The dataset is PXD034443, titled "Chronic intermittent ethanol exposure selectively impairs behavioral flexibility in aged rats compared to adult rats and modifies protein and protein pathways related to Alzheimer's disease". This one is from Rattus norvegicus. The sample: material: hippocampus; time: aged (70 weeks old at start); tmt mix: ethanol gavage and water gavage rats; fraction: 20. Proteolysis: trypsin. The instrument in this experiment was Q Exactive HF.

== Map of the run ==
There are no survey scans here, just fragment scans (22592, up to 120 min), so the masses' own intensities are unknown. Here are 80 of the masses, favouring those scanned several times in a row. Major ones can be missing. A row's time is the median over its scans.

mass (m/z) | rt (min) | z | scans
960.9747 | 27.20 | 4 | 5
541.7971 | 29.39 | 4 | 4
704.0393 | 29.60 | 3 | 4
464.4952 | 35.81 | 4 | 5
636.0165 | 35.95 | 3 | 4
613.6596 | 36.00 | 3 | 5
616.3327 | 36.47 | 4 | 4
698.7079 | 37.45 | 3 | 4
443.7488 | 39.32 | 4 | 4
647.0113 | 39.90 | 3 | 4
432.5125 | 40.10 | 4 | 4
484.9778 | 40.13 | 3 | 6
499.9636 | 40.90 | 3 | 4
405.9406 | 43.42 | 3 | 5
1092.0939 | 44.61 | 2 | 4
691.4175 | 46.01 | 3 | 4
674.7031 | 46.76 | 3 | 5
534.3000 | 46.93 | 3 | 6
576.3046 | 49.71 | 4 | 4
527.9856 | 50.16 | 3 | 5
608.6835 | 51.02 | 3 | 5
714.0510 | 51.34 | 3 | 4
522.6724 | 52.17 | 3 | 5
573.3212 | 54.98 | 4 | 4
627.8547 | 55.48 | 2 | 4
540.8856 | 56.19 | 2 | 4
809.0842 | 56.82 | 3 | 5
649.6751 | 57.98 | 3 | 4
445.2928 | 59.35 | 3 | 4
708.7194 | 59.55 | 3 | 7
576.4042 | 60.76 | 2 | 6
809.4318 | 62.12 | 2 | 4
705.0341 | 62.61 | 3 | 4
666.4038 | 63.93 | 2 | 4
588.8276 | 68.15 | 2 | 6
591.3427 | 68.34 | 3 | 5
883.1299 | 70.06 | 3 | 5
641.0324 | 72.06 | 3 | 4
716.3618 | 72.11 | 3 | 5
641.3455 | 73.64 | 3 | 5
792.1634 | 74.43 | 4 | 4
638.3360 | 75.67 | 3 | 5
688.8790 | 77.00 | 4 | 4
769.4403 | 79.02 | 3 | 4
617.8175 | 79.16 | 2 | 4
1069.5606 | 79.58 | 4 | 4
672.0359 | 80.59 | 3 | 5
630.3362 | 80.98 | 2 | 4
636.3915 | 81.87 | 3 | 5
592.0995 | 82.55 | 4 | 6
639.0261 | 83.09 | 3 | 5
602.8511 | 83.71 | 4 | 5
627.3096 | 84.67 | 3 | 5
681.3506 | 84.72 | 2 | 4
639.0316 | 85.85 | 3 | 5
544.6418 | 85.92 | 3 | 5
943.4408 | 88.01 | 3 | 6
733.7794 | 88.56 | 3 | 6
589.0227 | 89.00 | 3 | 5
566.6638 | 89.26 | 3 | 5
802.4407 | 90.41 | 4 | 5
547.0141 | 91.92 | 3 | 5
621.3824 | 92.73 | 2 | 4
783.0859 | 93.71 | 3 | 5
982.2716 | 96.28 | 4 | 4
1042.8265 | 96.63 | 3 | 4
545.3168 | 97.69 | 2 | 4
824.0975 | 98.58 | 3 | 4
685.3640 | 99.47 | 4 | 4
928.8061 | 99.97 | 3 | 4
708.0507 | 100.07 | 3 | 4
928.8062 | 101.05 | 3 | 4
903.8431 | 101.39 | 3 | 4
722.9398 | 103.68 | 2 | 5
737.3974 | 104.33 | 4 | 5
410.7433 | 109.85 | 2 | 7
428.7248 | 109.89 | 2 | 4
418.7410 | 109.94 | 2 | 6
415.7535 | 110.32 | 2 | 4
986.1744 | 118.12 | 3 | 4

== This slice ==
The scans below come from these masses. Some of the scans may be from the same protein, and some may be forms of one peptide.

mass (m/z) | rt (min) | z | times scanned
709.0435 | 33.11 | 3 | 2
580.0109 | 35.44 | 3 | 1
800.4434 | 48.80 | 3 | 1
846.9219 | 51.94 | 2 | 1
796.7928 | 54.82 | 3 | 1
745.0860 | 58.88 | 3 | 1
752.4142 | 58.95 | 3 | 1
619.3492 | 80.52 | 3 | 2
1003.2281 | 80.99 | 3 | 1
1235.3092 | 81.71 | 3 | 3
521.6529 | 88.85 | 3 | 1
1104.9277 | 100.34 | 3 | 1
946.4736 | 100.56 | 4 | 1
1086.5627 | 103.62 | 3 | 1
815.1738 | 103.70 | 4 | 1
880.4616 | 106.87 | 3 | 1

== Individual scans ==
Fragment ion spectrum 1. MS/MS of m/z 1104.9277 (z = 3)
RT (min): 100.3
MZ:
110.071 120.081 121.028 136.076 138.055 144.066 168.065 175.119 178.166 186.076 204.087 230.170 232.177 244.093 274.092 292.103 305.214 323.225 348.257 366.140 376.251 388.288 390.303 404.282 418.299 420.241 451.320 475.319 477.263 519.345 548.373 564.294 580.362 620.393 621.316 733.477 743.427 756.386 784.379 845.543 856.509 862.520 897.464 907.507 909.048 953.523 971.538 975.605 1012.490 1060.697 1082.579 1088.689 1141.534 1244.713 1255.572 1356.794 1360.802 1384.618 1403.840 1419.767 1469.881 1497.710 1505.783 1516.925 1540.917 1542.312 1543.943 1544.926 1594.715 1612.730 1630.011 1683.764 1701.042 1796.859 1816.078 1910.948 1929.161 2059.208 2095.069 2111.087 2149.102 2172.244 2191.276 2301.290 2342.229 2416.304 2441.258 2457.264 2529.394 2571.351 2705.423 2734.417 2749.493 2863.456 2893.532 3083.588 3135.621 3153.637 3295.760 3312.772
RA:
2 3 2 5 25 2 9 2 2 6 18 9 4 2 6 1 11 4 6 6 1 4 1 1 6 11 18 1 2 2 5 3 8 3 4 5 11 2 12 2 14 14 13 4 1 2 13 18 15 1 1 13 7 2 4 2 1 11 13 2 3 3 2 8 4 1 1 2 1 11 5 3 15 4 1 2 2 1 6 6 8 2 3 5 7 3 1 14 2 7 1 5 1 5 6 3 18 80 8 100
Possible peptides: {"(tmtpro)-DGSGYIDENELDALLK(tmtpro)DLYEK(tmtpro)": 0.99}
From: Calretinin (Calb2, P47728)
Explained peaks:
ion	m/z
y1 +K(tmtpro)	451.320
y2 +E	580.362
y3 +Y	743.427
y4 +L	856.509
y5 +D	971.538
y6 +K(tmtpro)	1403.840
y7 +L	1516.925
y8 +L	1630.011
y9 +A	1701.042
y10 +D	1816.078
y11 +L	1929.161
y13 +NE	2172.244
y14 +E	2301.290
y15 +D	2416.304
y16 +I	2529.394
y18 +GY	2749.493
y20 +GS	2893.532
b1 +(tmtpro)-D	420.241
b2 +G	477.263
b3 +S	564.294
b4 +G	621.316
b5 +Y	784.379
b6 +I	897.464
b7 +D	1012.490
b8 +E	1141.534
b9 +N	1255.572
b10 +E	1384.618
b11 +L	1497.710
b12 +D	1612.730
b13 +A	1683.764
b14 +L	1796.859
b16 +LK(tmtpro)	2342.229
b17 +D	2457.264
y5-H2O	953.523
b12-H2O	1594.715
a5	756.386
p	3312.772
Imm-Y	136.076
cleaved tag	305.214

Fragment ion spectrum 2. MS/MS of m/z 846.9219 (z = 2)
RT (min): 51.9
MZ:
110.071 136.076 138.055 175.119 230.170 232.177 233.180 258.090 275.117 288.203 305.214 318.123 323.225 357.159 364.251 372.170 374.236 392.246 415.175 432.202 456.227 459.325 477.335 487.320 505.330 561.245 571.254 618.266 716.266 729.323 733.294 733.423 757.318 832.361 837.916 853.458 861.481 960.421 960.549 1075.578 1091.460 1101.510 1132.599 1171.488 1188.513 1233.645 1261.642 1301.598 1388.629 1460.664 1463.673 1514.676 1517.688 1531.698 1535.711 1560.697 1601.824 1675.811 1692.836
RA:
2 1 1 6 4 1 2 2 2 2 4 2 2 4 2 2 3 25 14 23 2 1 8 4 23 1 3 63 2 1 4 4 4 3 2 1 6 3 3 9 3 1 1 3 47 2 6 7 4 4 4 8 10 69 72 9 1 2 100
Possible peptides: {"(tmtpro)-SIPMQVDGEPC(cam)R": 0.99}
From: Diacylglycerol kinase iota (Dgki, F1MAB7)
Explained peaks:
ion	m/z
y1 +R	175.119
y3 +PC(cam)	432.202
y4 +E	561.245
y5 +G	618.266
y6 +D	733.294
y7 +V	832.361
y8 +Q	960.421
y9 +M	1091.460
y10 +P	1188.513
y11 +I	1301.598
b1 +(tmtpro)-S	392.246
b2 +I	505.330
b4 +PM	733.423
b5 +Q	861.481
b6 +V	960.549
b7 +D	1075.578
b8 +G	1132.599
b9 +E	1261.642
y2-NH3	318.123
y3-NH3	415.175
y6-NH3	716.266
y10-NH3	1171.488
b2-H2O	487.320
a1	364.251
a2	477.335
a9	1233.645
p-H2O++	837.916
p	1692.836
int. PC(cam)	258.090
int. PMQ	357.159
int. PMQV	456.227
int. PMQVD	571.254
cleaved tag	305.214

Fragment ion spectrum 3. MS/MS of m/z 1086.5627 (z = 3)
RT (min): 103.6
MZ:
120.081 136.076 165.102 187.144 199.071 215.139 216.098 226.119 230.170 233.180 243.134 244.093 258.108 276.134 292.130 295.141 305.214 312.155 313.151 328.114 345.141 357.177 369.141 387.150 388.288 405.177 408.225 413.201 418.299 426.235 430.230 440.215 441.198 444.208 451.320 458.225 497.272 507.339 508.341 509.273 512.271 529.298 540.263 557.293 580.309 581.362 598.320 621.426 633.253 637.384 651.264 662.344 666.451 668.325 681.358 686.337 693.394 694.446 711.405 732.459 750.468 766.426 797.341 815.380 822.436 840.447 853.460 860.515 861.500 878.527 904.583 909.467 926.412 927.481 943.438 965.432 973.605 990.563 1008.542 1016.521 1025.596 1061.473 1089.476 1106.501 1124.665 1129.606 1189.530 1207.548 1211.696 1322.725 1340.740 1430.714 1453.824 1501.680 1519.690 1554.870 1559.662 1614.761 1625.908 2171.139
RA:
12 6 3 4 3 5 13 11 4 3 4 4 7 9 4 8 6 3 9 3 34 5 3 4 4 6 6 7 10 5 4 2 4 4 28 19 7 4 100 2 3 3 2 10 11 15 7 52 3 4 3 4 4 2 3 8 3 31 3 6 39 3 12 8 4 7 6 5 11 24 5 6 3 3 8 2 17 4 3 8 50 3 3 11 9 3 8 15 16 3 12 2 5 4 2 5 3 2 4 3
Possible peptides: {"TNEIVEEQYTPQSLATLESVFQELGK(tmtpro)": 0.99}
From: Secretogranin-2 (Scg2, P10362)
Explained peaks:
ion	m/z
y1 +K(tmtpro)	451.320
y2 +G	508.341
y3 +L	621.426
y4 +E	750.468
y5 +Q	878.527
y6 +F	1025.596
y7 +V	1124.665
y8 +S	1211.696
y9 +E	1340.740
y10 +L	1453.824
y11 +T	1554.870
y12 +A	1625.908
b2 +TN	216.098
b3 +E	345.141
b4 +I	458.225
b5 +V	557.293
b6 +E	686.337
b7 +E	815.380
b8 +Q	943.438
b9 +Y	1106.501
b10 +T	1207.548
b13 +PQS	1519.690
y4-H2O	732.459
y5-H2O	860.515
y5-NH3	861.500
y9-H2O	1322.725
b2-NH3	199.071
b3-NH3	328.114
b4-H2O	440.215
b4-NH3	441.198
b5-NH3	540.263
b6-H2O	668.325
b8-NH3	926.412
b9-NH3	1089.476
b10-H2O	1189.530
b13-H2O	1501.680
b14-H2O	1614.761
a4	430.230
a5	529.298
int. TL-CO	187.144
int. TL	215.139
int. PQ	226.119
int. EI	243.134
int. NE	244.093
int. EQ	258.108
int. FQ	276.134
int. QY	292.130
int. PQS-H2O	295.141
int. PQS	313.151
int. NEI	357.177
int. EEQ-H2O	369.141
int. EEQ	387.150
int. FQE	405.177
int. PQSL	426.235
int. PQSLA	497.272
int. PQSLAT	598.320
Imm-F	120.081
Imm-Y	136.076
cleaved tag	305.214

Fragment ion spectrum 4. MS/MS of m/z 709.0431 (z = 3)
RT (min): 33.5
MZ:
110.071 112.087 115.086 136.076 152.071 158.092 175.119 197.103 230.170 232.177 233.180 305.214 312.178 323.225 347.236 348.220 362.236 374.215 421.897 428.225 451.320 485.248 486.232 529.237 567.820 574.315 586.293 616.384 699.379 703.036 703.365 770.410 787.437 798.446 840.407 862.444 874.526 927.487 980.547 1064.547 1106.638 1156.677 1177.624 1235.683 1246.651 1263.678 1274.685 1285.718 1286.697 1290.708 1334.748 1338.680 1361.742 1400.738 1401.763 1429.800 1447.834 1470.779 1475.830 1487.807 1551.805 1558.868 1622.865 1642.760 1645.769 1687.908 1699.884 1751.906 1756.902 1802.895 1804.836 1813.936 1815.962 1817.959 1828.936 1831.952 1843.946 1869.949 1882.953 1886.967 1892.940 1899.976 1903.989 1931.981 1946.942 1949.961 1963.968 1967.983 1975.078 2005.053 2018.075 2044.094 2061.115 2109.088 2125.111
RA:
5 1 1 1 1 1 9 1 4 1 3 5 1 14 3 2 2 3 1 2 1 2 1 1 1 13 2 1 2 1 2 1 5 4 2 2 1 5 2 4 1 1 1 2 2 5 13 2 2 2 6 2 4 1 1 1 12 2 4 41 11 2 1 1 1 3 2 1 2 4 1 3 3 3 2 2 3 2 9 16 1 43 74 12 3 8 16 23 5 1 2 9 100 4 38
Possible peptides: {"(tmtpro)-GPDGRPLHEVIM(ox)EQAR": 0.90}
From: Complex I intermediate-associated protein 30, mitochondrial (Ndufaf1, A6HPG9)
Explained peaks:
ion	m/z
y1 +R	175.119
y3 +QA	374.215
y7	862.444
y11	1338.680
y13 +GR	1551.805
b1 +(tmtpro)-G	362.236
b3 +PD	574.315
b5 +GR	787.437
b8++ +PLH	567.820
b9 +E	1263.678
b11 +VI	1475.830
b12 +M(ox)	1622.865
b13 +E	1751.906
y1-NH3	158.092
y4-H2O	485.248
y4-NH3	486.232
y5-CH4SO	586.293
y6-CH4SO	699.379
y7-CH4SO	798.446
y8-CH4SO	927.487
y9-CH4SO	1064.547
y10-CH4SO	1177.624
y11-CH4SO	1274.685
y13-CH4SO	1487.807
y15-CH4SO	1699.884
b5-NH3	770.410
b7-NH3	980.547
b9-NH3	1246.651
b12-CH4SO	1558.868
b13-CH4SO	1687.908
b14-CH4SO	1815.962
a9	1235.683
a11	1447.834
p-H2O+++	703.036
p-NH3+++	703.365
p	2125.111
Imm-H	110.071
Imm-R-NH3	112.087
cleaved tag	305.214

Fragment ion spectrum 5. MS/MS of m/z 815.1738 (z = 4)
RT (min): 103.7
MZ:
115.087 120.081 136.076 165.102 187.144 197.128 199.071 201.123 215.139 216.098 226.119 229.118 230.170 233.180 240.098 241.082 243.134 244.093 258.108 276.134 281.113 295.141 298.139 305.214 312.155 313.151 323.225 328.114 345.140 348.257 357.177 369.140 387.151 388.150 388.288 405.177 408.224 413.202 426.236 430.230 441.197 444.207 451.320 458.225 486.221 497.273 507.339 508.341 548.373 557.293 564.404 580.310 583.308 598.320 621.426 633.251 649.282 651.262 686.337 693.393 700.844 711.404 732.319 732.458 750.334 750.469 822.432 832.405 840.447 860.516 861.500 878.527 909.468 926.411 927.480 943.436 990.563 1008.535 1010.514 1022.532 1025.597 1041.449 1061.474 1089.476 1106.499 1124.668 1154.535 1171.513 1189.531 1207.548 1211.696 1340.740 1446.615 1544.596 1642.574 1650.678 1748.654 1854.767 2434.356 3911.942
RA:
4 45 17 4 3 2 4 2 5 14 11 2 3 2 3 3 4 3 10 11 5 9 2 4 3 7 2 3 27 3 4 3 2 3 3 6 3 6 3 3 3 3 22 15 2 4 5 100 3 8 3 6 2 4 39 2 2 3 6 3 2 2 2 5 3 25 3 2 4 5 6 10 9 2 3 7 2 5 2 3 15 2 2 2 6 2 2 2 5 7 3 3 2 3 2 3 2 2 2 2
The same neutral mass as scan 3, at another charge and at about the same time. Recurring here: that scan's y2, y3, y4, y5, y6, y7, y8 and y9.
Possible peptides: {"TNEIVEEQYTPQSLATLESVFQELGK(tmtpro)": 0.99}
From: Secretogranin-2 (Scg2, P10362)
Explained peaks:
ion	m/z
y1 +K(tmtpro)	451.320
y2 +G	508.341
y3 +L	621.426
y4 +E	750.469
y5 +Q	878.527
y6 +F	1025.597
y7 +V	1124.668
y8 +S	1211.696
y9 +E	1340.740
b2 +TN	216.098
b3 +E	345.140
b4 +I	458.225
b5 +V	557.293
b6 +E	686.337
b8 +EQ	943.436
b9 +Y	1106.499
b10 +T	1207.548
y4-H2O	732.458
y5-H2O	860.516
y5-NH3	861.500
b2-NH3	199.071
b3-NH3	328.114
b4-NH3	441.197
b8-NH3	926.411
b9-NH3	1089.476
b10-H2O	1189.531
a4	430.230
int. TL-CO	187.144
int. TL-H2O	197.128
int. SL	201.123
int. TL	215.139
int. PQ	226.119
int. VE	229.118
int. EQ-H2O	240.098
int. EI	243.134
int. NE	244.093
int. EQ	258.108
int. FQ	276.134
int. PQS-H2O	295.141
int. PQS	313.151
int. NEI	357.177
int. EEQ-H2O	369.140
int. EEQ	387.151
int. FQE	405.177
int. PQSL	426.236
int. VEEQ	486.221
int. PQSLA	497.273
int. PQSLAT	598.320
Imm-F	120.081
Imm-Y	136.076
cleaved tag	305.214

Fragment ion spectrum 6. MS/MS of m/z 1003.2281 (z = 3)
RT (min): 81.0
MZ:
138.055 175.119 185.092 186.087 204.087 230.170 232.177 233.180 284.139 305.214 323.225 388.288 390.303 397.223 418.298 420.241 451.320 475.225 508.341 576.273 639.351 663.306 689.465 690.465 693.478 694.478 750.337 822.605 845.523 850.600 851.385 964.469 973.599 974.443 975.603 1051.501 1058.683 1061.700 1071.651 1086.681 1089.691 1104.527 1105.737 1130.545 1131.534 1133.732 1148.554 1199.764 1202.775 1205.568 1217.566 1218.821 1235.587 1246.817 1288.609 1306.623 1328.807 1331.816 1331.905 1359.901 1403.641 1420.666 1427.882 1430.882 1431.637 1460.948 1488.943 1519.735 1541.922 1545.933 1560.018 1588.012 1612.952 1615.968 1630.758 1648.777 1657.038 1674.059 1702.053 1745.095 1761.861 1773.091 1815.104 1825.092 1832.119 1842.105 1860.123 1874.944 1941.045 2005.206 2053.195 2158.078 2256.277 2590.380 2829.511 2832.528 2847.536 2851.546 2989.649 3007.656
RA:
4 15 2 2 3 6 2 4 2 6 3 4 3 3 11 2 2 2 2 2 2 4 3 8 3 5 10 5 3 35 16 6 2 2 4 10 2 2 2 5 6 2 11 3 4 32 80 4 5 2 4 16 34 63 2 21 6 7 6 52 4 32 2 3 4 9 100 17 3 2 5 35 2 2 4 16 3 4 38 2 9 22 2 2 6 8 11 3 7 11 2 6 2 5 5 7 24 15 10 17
Possible peptides: {"(tmtpro)-LK(tmtpro)PWLIEVNASPSLTSSTANDR": 0.99}
From: Polyglutamylase complex subunit TTLL1 (Ttll1, Q5PPI9)
Explained peaks:
ion	m/z
y1 +R	175.119
y4 +AND	475.225
y5 +T	576.273
y6 +S	663.306
y7 +S	750.337
y8 +T	851.385
y9 +L	964.469
y10 +S	1051.501
y11 +P	1148.554
y12 +S	1235.587
y13 +A	1306.623
y14 +N	1420.666
y15 +V	1519.735
y16 +E	1648.777
y17 +I	1761.861
y18 +L	1874.944
y20 +PW	2158.078
y21 +K(tmtpro)	2590.380
b1 +(tmtpro)-L	418.298
b2 +K(tmtpro)	850.600
b4 +PW	1133.732
b5 +L	1246.817
b6 +I	1359.901
b7 +E	1488.943
b8 +V	1588.012
b9 +N	1702.053
b10 +A	1773.091
b11 +S	1860.123
y11-H2O	1130.545
y11-NH3	1131.534
y12-H2O	1217.566
y13-H2O	1288.609
y14-NH3	1403.641
y16-H2O	1630.758
b11-H2O	1842.105
a1	390.303
a2	822.605
a4	1105.737
a5	1218.821
a6	1331.905
a7	1460.948
a8	1560.018
a9	1674.059
a10	1745.095
a11	1832.119
p	3007.656
int. SP	185.092
int. NA	186.087
int. PW	284.139
int. PWL	397.223
int. PWLIE	639.351
cleaved tag	305.214

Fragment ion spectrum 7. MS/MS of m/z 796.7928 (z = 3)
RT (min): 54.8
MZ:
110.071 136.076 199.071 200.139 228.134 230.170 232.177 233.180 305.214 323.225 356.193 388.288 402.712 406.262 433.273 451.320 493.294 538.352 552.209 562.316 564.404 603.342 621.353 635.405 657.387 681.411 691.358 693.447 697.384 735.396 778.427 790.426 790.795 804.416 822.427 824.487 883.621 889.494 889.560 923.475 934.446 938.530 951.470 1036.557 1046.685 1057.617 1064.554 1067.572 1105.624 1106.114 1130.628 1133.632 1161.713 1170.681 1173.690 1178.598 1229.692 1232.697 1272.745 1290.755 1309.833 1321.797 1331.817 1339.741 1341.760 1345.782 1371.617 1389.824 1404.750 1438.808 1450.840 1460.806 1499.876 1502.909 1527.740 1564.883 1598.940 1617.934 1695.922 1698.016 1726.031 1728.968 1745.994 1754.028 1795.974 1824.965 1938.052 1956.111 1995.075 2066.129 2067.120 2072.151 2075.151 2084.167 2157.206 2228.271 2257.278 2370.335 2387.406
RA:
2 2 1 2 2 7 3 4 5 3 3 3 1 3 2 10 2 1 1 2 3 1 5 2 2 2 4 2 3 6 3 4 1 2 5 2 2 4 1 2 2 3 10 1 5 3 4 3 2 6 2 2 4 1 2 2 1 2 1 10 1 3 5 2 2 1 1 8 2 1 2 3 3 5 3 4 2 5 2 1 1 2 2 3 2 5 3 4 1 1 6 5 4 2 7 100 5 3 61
Possible peptides: {"(tmtpro)-QEEVVK(tmtpro)ENMELK(tmtpro)": 0.99}
From: Coiled-coil domain containing 85A (Ccdc85a, A0ABK0LS67)
Explained peaks:
ion	m/z
y1 +K(tmtpro)	451.320
y2 +L	564.404
y3 +E	693.447
y4 +M	824.487
y5 +N	938.530
y6 +E	1067.572
y7 +K(tmtpro)	1499.876
y8 +V	1598.940
y9 +V	1698.016
y11 +EE	1956.111
b1 +(tmtpro)-Q	433.273
b2 +E	562.316
b3 +E	691.358
b4 +V	790.426
b5 +V	889.494
b6 +K(tmtpro)	1321.797
b7 +E	1450.840
b8 +N	1564.883
b9 +M	1695.922
b10 +E	1824.965
b11 +L	1938.052
p-H2O+++	790.795
cleaved tag	305.214

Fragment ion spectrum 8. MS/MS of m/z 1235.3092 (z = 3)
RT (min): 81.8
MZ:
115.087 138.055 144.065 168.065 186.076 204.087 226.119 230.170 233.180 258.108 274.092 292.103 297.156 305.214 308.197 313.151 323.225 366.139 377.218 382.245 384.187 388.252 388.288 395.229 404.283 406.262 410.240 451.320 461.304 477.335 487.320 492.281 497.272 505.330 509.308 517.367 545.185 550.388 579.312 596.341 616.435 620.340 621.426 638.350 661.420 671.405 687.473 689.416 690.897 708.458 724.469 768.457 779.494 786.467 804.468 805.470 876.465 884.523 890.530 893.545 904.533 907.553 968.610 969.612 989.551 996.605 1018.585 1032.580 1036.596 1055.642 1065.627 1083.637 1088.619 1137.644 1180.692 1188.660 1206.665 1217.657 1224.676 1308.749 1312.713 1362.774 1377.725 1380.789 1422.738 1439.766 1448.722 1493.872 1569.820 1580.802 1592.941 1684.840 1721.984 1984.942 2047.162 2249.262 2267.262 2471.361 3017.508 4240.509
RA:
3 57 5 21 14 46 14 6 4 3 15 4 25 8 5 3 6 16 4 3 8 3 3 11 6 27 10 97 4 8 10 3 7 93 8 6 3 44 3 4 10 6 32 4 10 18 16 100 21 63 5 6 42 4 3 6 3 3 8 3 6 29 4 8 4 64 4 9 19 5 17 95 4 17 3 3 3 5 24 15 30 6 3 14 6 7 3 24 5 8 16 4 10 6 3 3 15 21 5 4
Possible peptides: {"(tmtpro)-TVPSPPISPQALVEGENDEQSSTEQASAVK(tmtpro)": 0.99}
From: E3 ubiquitin-protein ligase UBR4 (Ubr4, Q2TL32)
Explained peaks:
ion	m/z
y1 +K(tmtpro)	451.320
y2 +V	550.388
y3 +A	621.426
y4 +S	708.458
y5 +A	779.494
y6 +Q	907.553
y7 +E	1036.596
y8 +T	1137.644
y9 +S	1224.676
y11 +QS	1439.766
b1 +(tmtpro)-T	406.262
b2 +V	505.330
b4 +PS	689.416
b5 +P	786.467
b7 +PI	996.605
b8 +S	1083.637
b9 +P	1180.692
b10 +Q	1308.749
y6-NH3	890.530
y7-H2O	1018.585
y9-H2O	1206.665
y11-NH3	1422.738
b2-H2O	487.320
b4-H2O	671.405
b5-H2O	768.457
b8-H2O	1065.627
a2	477.335
a4	661.420
a7	968.610
a8	1055.642
int. PQ	226.119
int. EQ	258.108
int. PQA	297.156
int. PPI	308.197
int. SPQ	313.151
int. SPQA	384.187
int. SPPI	395.229
int. PQAL	410.240
int. PSPPI	492.281
int. PQALV	509.308
int. PSPPIS	579.312
int. PPISPQ	620.340
int. PQALVE	638.350
cleaved tag	305.214

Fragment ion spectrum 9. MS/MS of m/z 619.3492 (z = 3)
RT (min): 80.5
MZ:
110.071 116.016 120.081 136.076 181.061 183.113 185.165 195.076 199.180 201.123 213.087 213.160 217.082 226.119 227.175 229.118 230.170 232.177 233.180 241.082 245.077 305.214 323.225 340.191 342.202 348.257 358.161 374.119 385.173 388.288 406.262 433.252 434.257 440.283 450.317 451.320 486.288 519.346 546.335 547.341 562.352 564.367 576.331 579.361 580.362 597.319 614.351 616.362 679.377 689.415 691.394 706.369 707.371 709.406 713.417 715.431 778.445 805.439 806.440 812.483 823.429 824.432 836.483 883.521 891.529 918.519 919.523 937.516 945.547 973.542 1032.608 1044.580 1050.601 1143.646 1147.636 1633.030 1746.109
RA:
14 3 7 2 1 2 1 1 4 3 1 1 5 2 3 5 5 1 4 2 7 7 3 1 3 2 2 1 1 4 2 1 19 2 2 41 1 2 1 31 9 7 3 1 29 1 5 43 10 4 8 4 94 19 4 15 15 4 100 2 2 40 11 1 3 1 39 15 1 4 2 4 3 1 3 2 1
Possible peptides: {"(tmtpro)-ELC(cam)VLLDEEK(tmtpro)": 0.99}
From: Coiled-coil domain containing 85A (Ccdc85a, A0ABK0LS67)
Explained peaks:
ion	m/z
y1 +K(tmtpro)	451.320
y2 +E	580.362
y3 +E	709.406
y4 +D	824.432
y5 +L	937.516
y6 +L	1050.601
b1 +(tmtpro)-E	434.257
b2 +L	547.341
b3 +C(cam)	707.371
b4 +V	806.440
b5 +L	919.523
b6 +L	1032.608
b7 +D	1147.636
y2-H2O	562.352
y3-H2O	691.394
a1	406.262
a2	519.346
a3	679.377
a4	778.445
a5	891.529
int. VL-CO	185.165
int. LL-CO	199.180
int. LD-CO	201.123
int. VL	213.160
int. DE-CO	217.082
int. LL	227.175
int. LD	229.118
int. DE	245.077
int. LLD	342.202
int. LDE	358.161
int. DEE	374.119
cleaved tag	305.214

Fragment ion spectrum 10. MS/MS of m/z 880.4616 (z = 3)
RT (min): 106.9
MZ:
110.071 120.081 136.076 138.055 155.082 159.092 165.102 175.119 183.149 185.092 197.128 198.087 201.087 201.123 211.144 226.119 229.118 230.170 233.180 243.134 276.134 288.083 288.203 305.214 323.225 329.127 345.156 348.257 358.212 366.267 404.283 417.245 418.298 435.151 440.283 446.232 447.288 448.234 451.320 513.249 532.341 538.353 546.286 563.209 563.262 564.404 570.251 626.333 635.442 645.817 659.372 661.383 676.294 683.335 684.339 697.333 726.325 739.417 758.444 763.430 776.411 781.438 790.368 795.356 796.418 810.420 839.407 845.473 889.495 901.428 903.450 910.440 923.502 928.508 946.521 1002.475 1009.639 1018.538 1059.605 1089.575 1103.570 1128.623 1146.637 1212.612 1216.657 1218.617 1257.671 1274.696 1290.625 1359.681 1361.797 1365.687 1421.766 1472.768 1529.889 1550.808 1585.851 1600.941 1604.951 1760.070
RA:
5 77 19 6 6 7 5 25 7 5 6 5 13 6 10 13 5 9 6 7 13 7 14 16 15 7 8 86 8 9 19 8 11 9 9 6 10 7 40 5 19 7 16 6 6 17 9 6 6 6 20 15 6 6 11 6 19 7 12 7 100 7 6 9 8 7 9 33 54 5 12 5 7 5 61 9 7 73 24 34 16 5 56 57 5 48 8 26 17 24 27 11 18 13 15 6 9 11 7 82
Possible peptides: {"(tmtpro)-VQEDLEAEFQSLTSVLEELR": 0.99}
From: Fibronectin type III and SPRY domain-containing protein 1 (Fsd1, A0A9K3Y875)
Explained peaks:
ion	m/z
y1 +R	175.119
y2 +L	288.203
y3 +E	417.245
y4 +E	546.286
y5 +L	659.372
y6 +V	758.444
y7 +S	845.473
y8 +T	946.521
y9 +L	1059.605
y10 +S	1146.637
y11 +Q	1274.696
y12 +F	1421.766
y13 +E	1550.808
b1 +(tmtpro)-V	404.283
b2 +Q	532.341
b3 +E	661.383
b4 +D	776.411
b5 +L	889.495
b6 +E	1018.538
b7 +A	1089.575
b8 +E	1218.617
b9 +F	1365.687
y8-H2O	928.508
y10-H2O	1128.623
y11-NH3	1257.671
int. EA	201.087
int. SL	201.123
int. DL	229.118
int. LE	243.134
int. FQ	276.134
Imm-F	120.081
cleaved tag	305.214

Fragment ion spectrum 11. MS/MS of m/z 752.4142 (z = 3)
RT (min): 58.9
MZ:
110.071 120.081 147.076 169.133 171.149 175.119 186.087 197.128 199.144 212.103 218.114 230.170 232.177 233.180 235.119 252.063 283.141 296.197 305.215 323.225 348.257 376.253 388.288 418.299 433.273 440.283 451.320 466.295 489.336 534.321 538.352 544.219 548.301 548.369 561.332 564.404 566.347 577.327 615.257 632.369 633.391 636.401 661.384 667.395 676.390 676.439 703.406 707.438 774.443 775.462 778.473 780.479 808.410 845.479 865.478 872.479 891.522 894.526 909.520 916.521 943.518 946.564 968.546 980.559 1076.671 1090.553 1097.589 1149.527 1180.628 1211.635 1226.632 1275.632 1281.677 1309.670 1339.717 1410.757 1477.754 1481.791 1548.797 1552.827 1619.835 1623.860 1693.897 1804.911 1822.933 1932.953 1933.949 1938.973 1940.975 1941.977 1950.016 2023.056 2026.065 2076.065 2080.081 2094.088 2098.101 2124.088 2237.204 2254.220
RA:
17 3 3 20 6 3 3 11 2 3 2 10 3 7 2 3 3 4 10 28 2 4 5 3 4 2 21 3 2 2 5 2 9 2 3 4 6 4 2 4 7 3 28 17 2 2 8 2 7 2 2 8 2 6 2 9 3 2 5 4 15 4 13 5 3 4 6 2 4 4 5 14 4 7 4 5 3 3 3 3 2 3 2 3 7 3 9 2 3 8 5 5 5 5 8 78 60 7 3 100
Possible peptides: {"(tmtpro)-GAGAAAAAALEEPAAAGQK(tmtpro) with a sodium ion in place of a proton (+21.982 Da); the site is not settled": 0.90}
From: Diacylglycerol kinase iota (Dgki, F1MAB7)
Explained peaks:
ion	m/z
y1 +K(tmtpro)	451.320
y3 +GQ	636.401
y4 +A	707.438
y5 +A	778.473
y7 +PA	946.564
y8 +E(na)	1097.589
y9 +E	1226.632
y10 +L	1339.717
y11 +A	1410.757
y12 +A	1481.791
y13 +A	1552.827
y14 +A	1623.860
b2 +(tmtpro)-GA	433.273
b4 +GA	561.332
b5 +A	632.369
b6 +A	703.406
b7 +A	774.443
b8 +A	845.479
b9 +A	916.521
b12 +LEE(na)	1309.670
b14 +PA	1477.754
b15 +A	1548.797
b16 +A	1619.835
b18 +GQ	1804.911
a12	1281.677
cleaved tag	305.215

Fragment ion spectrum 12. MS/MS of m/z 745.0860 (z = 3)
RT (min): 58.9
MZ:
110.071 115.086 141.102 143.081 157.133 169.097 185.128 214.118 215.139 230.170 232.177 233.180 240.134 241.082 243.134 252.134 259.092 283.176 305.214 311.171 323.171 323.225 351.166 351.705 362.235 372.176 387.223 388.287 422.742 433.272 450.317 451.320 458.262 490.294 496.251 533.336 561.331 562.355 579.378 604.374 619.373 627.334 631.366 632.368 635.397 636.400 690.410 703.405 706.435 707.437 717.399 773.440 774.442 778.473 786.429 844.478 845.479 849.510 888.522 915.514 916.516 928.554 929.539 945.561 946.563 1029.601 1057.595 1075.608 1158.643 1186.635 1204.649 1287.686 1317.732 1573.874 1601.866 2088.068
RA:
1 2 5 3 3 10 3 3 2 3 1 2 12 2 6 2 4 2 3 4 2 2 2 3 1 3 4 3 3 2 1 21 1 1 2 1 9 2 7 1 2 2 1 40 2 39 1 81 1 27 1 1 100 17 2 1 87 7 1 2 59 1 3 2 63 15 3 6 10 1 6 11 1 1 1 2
Compared with scan 11, this peptide measures about 21.98 Da lighter. Shared peaks include that scan's b7, b8, b9, y1, y3, y4, y5 and y7. Moved by the same mass: that scan's b12 to 1287.686, y8 to 1075.608, y9 to 1204.649, y10 to 1317.732, y14 to 1601.866.
Possible peptides: {"(tmtpro)-GAGAAAAAALEEPAAAGQK(tmtpro)": 0.99}
From: Diacylglycerol kinase iota (Dgki, F1MAB7)
Explained peaks:
ion	m/z
y1 +K(tmtpro)	451.320
y2 +Q	579.378
y3 +G	636.400
y4 +A	707.437
y5 +A	778.473
y6 +A	849.510
y7 +P	946.563
y8 +E	1075.608
y9 +E	1204.649
y10 +L	1317.732
y14	1601.866
b1 +(tmtpro)-G	362.235
b2 +A	433.272
b3 +G	490.294
b4 +A	561.331
b5 +A	632.368
b6 +A	703.405
b7 +A	774.442
b8 +A	845.479
b9 +A	916.516
b10 +L	1029.601
b11 +E	1158.643
b12 +E	1287.686
y2-NH3	562.355
y3-NH3	619.373
y4-NH3	690.410
y7-NH3	929.539
y8-H2O	1057.595
y9-H2O	1186.635
a4	533.336
a5	604.374
a9	888.522
int. AA-CO	115.086
int. PA-CO	141.102
int. AA	143.081
int. AL-CO	157.133
int. PA	169.097
int. AL	185.128
int. AAA	214.118
int. LE-CO	215.139
int. PAA	240.134
int. EE-H2O	241.082
int. LE	243.134
int. EE	259.092
int. PAAA	311.171
int. LEE	372.176
int. PAAAGQ	496.251
cleaved tag	305.214

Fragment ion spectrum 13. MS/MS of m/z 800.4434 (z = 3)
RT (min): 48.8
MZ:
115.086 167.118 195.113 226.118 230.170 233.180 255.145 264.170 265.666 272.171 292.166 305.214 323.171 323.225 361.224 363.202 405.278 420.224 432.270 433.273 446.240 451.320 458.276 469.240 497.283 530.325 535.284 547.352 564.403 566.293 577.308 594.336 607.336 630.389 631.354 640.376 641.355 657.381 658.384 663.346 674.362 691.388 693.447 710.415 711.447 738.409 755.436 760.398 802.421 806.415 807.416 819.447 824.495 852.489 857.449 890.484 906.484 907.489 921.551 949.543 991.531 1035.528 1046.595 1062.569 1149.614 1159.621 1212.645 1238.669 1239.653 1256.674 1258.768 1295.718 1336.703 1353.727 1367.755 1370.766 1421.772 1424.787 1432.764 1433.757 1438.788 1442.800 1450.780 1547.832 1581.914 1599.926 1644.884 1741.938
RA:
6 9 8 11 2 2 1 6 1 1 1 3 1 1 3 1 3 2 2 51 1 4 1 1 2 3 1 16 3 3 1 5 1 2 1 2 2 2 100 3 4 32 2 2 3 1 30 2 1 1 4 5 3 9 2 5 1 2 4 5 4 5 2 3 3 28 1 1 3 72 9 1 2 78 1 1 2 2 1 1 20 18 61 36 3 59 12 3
Possible peptides: {"(tmtpro)-QPQPPPPPPPATAQPPPGAPR": 0.99}
From: Striatin-interacting protein 1 (Strip1, G3V8E2)
Explained peaks:
ion	m/z
y2 +PR	272.171
y5 +PGA	497.283
y6 +P	594.336
y7 +P	691.388
y8 +Q	819.447
y9 +A	890.484
y10 +T	991.531
y11 +A	1062.569
y12 +P	1159.621
y13 +P	1256.674
y14 +P	1353.727
y15 +P	1450.780
y16 +P	1547.832
y17 +P	1644.884
y18 +P	1741.938
b1 +(tmtpro)-Q	433.273
b2 +P	530.325
b3 +Q	658.384
b4 +P	755.436
b5 +P	852.489
b6 +P	949.543
b7 +P	1046.595
y2-NH3	255.145
y6-NH3	577.308
y7-NH3	674.362
y8-NH3	802.421
y13-H2O	1238.669
y13-NH3	1239.653
y14-NH3	1336.703
y15-H2O	1432.764
y15-NH3	1433.757
b3-H2O	640.376
b3-NH3	641.355
b4-NH3	738.409
a1	405.278
a3	630.389
a5	824.495
a6	921.551
int. PP-CO	167.118
int. PP	195.113
int. PQ	226.118
int. PPP	292.166
int. PQP	323.171
int. PPPA	363.202
int. PQPP	420.224
int. PATAQ	469.240
int. PPPATA	535.284
int. PPATAQ	566.293
cleaved tag	305.214

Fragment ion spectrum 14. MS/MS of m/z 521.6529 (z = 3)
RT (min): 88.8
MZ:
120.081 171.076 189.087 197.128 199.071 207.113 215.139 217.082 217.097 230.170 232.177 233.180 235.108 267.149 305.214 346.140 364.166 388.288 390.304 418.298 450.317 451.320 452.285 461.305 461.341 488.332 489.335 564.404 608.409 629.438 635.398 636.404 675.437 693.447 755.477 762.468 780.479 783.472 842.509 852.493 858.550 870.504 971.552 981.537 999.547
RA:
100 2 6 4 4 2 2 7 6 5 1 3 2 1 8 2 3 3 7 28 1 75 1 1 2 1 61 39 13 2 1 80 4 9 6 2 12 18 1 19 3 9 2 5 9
Possible peptides: {"(tmtpro)-IAFFSELK(tmtpro)": 0.99}
From: Trafficking protein particle complex subunit 11 (Trappc11, A0A0G2K1K5)
Explained peaks:
ion	m/z
y1 +K(tmtpro)	451.320
y2 +L	564.404
y3 +E	693.447
y4 +S	780.479
b1 +(tmtpro)-I	418.298
b2 +A	489.335
b3 +F	636.404
b4 +F	783.472
b5 +S	870.504
b6 +E	999.547
y3-H2O	675.437
y4-H2O	762.468
b5-H2O	852.493
b6-H2O	981.537
a1	390.304
a2	461.341
a3	608.409
a4	755.477
a5	842.509
a6	971.552
int. SE-CO	189.087
int. SE-H2O	199.071
int. FS-CO	207.113
int. SE	217.082
int. FS-H2O	217.097
int. FS	235.108
Imm-F	120.081
cleaved tag	305.214

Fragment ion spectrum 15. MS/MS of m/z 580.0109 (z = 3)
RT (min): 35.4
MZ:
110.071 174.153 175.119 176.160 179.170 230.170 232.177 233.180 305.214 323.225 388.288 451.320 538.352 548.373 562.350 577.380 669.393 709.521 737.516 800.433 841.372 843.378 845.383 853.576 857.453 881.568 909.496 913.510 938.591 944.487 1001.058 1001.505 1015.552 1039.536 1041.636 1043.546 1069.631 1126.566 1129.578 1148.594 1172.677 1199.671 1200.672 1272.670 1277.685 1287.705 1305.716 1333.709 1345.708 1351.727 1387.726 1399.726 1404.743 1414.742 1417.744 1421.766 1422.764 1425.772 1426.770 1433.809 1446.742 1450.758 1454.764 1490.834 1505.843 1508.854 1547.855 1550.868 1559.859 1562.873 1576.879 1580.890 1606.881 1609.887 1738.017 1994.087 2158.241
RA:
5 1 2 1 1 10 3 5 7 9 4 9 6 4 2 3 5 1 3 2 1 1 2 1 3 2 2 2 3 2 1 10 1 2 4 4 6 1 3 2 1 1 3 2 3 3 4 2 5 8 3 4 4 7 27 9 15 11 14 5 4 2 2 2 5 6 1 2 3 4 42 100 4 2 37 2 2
Possible peptides: {"(tmtpro)-K(tmtpro)GSGMMSK(tmtpro)": 0.90}
From: Calretinin (Calb2, P47728)
Explained peaks:
ion	m/z
y1 +K(tmtpro)	451.320
y2 +S	538.352
y3 +M	669.393
y4 +M	800.433
y5 +G	857.453
y6 +S	944.487
y7 +G	1001.505
b1 +(tmtpro)-K(tmtpro)	737.516
b3 +GS	881.568
b4 +G	938.591
b5 +M	1069.631
b6 +M	1200.672
b7 +S	1287.705
a1	709.521
a3	853.576
a5	1041.636
a6	1172.677
p	1738.017
cleaved tag	305.214

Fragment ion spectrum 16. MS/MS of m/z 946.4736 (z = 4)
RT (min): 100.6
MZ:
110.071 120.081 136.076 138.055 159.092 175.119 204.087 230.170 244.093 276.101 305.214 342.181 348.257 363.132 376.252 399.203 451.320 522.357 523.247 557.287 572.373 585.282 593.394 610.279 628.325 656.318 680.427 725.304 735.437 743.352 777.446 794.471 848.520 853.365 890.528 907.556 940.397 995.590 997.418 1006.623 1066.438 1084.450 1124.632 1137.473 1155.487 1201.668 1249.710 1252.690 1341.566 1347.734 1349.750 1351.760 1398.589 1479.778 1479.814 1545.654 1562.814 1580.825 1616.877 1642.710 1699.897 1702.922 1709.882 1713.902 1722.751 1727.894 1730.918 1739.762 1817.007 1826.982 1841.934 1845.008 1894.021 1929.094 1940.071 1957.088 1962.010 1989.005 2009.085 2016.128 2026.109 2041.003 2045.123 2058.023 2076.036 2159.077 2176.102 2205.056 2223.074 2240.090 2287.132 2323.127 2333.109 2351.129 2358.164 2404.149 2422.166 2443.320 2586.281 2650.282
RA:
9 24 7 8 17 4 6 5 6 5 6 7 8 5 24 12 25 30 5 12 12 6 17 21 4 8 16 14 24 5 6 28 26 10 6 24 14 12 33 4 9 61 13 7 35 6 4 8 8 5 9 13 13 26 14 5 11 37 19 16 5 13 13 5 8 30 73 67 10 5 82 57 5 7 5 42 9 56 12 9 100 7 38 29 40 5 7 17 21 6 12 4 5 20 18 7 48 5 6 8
Possible peptides: {"(tmtpro)-APVYLFEQVQHNLLSPPFGWASGSQDSSSSSR": 0.99}
From: E3 ubiquitin-protein ligase UBR4 (Ubr4, Q2TL32)
Explained peaks:
ion	m/z
y1 +R	175.119
y5	523.247
y6 +S	610.279
y7 +D	725.304
y8 +Q	853.365
y9 +S	940.397
y10 +G	997.418
y11 +S	1084.450
y12 +A	1155.487
y13 +W	1341.566
y14 +G	1398.589
y15 +F	1545.654
y16 +P	1642.710
y17 +P	1739.762
b1 +(tmtpro)-A	376.252
b3 +PV	572.373
b4 +Y	735.437
b5 +L	848.520
b6 +F	995.590
b7 +E	1124.632
b8 +Q	1252.690
b9 +V	1351.760
b10 +Q	1479.814
b11 +H	1616.877
b12 +N	1730.918
b14 +LL	1957.088
y11-H2O	1066.438
y12-H2O	1137.473
b12-NH3	1713.902
b13-NH3	1826.982
b14-NH3	1940.071
b15-H2O	2026.109
a1	348.257
a12	1702.922
a14	1929.094
int. QD	244.093
int. PPF	342.181
int. PPFG	399.203
int. PPFGW	585.282
int. PPFGWA	656.318
Imm-H	110.071
Imm-F	120.081
Imm-Y	136.076
Imm-W	159.092
cleaved tag	305.214

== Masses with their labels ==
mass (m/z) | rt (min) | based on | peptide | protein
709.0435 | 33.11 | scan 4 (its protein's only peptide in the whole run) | (tmtpro)-GPDGRPLHEVIM(ox)EQAR | Ndufaf1 (rests on one peptide)
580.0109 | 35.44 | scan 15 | (tmtpro)-K(tmtpro)GSGMMSK(tmtpro) | Calb2
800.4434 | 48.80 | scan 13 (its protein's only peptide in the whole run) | (tmtpro)-QPQPPPPPPPATAQPPPGAPR | Strip1 (rests on one peptide)
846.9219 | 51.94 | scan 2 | (tmtpro)-SIPMQVDGEPC(cam)R | Dgki
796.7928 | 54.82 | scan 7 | (tmtpro)-QEEVVK(tmtpro)ENMELK(tmtpro) | Ccdc85a
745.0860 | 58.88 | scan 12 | (tmtpro)-GAGAAAAAALEEPAAAGQK(tmtpro) | Dgki
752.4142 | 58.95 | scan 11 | (tmtpro)-GAGAAAAAALEEPAAAGQK(tmtpro) and a sodium ion in place of a proton (+21.982 Da), position not fixed by the fragments | Dgki
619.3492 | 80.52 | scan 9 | (tmtpro)-ELC(cam)VLLDEEK(tmtpro) | Ccdc85a
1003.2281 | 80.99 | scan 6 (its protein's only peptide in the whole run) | (tmtpro)-LK(tmtpro)PWLIEVNASPSLTSSTANDR | Ttll1 (rests on one peptide)
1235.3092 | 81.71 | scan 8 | (tmtpro)-TVPSPPISPQALVEGENDEQSSTEQASAVK(tmtpro) | Ubr4
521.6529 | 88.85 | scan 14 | (tmtpro)-IAFFSELK(tmtpro) | Trappc11
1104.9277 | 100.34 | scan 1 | (tmtpro)-DGSGYIDENELDALLK(tmtpro)DLYEK(tmtpro) | Calb2
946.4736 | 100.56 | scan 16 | (tmtpro)-APVYLFEQVQHNLLSPPFGWASGSQDSSSSSR | Ubr4
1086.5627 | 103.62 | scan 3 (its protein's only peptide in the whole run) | TNEIVEEQYTPQSLATLESVFQELGK(tmtpro) | Scg2 (rests on one peptide)
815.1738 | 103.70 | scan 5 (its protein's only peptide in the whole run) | TNEIVEEQYTPQSLATLESVFQELGK(tmtpro) | Scg2 (rests on one peptide)
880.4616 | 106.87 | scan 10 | (tmtpro)-VQEDLEAEFQSLTSVLEELR | Fsd1

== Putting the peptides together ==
- Scans 1 and 15: 2 peptides of Calretinin (Calb2, P47728). These scans cover residues 53-60 and 210-230 of its 271 residues.
- Scans 2, 11 and 12: 2 peptides of Diacylglycerol kinase iota (Dgki, F1MAB7). These scans cover residues 89-107 and 669-680 of its 1050 residues.
- Scans 7 and 9: 2 peptides of Coiled-coil domain containing 85A (Ccdc85a, A0ABK0LS67). These scans cover residues 150-171 of its 578 residues.
- Scans 8 and 16: 2 peptides of E3 ubiquitin-protein ligase UBR4 (Ubr4, Q2TL32). These scans cover residues 205-234 and 872-903 of its 5194 residues.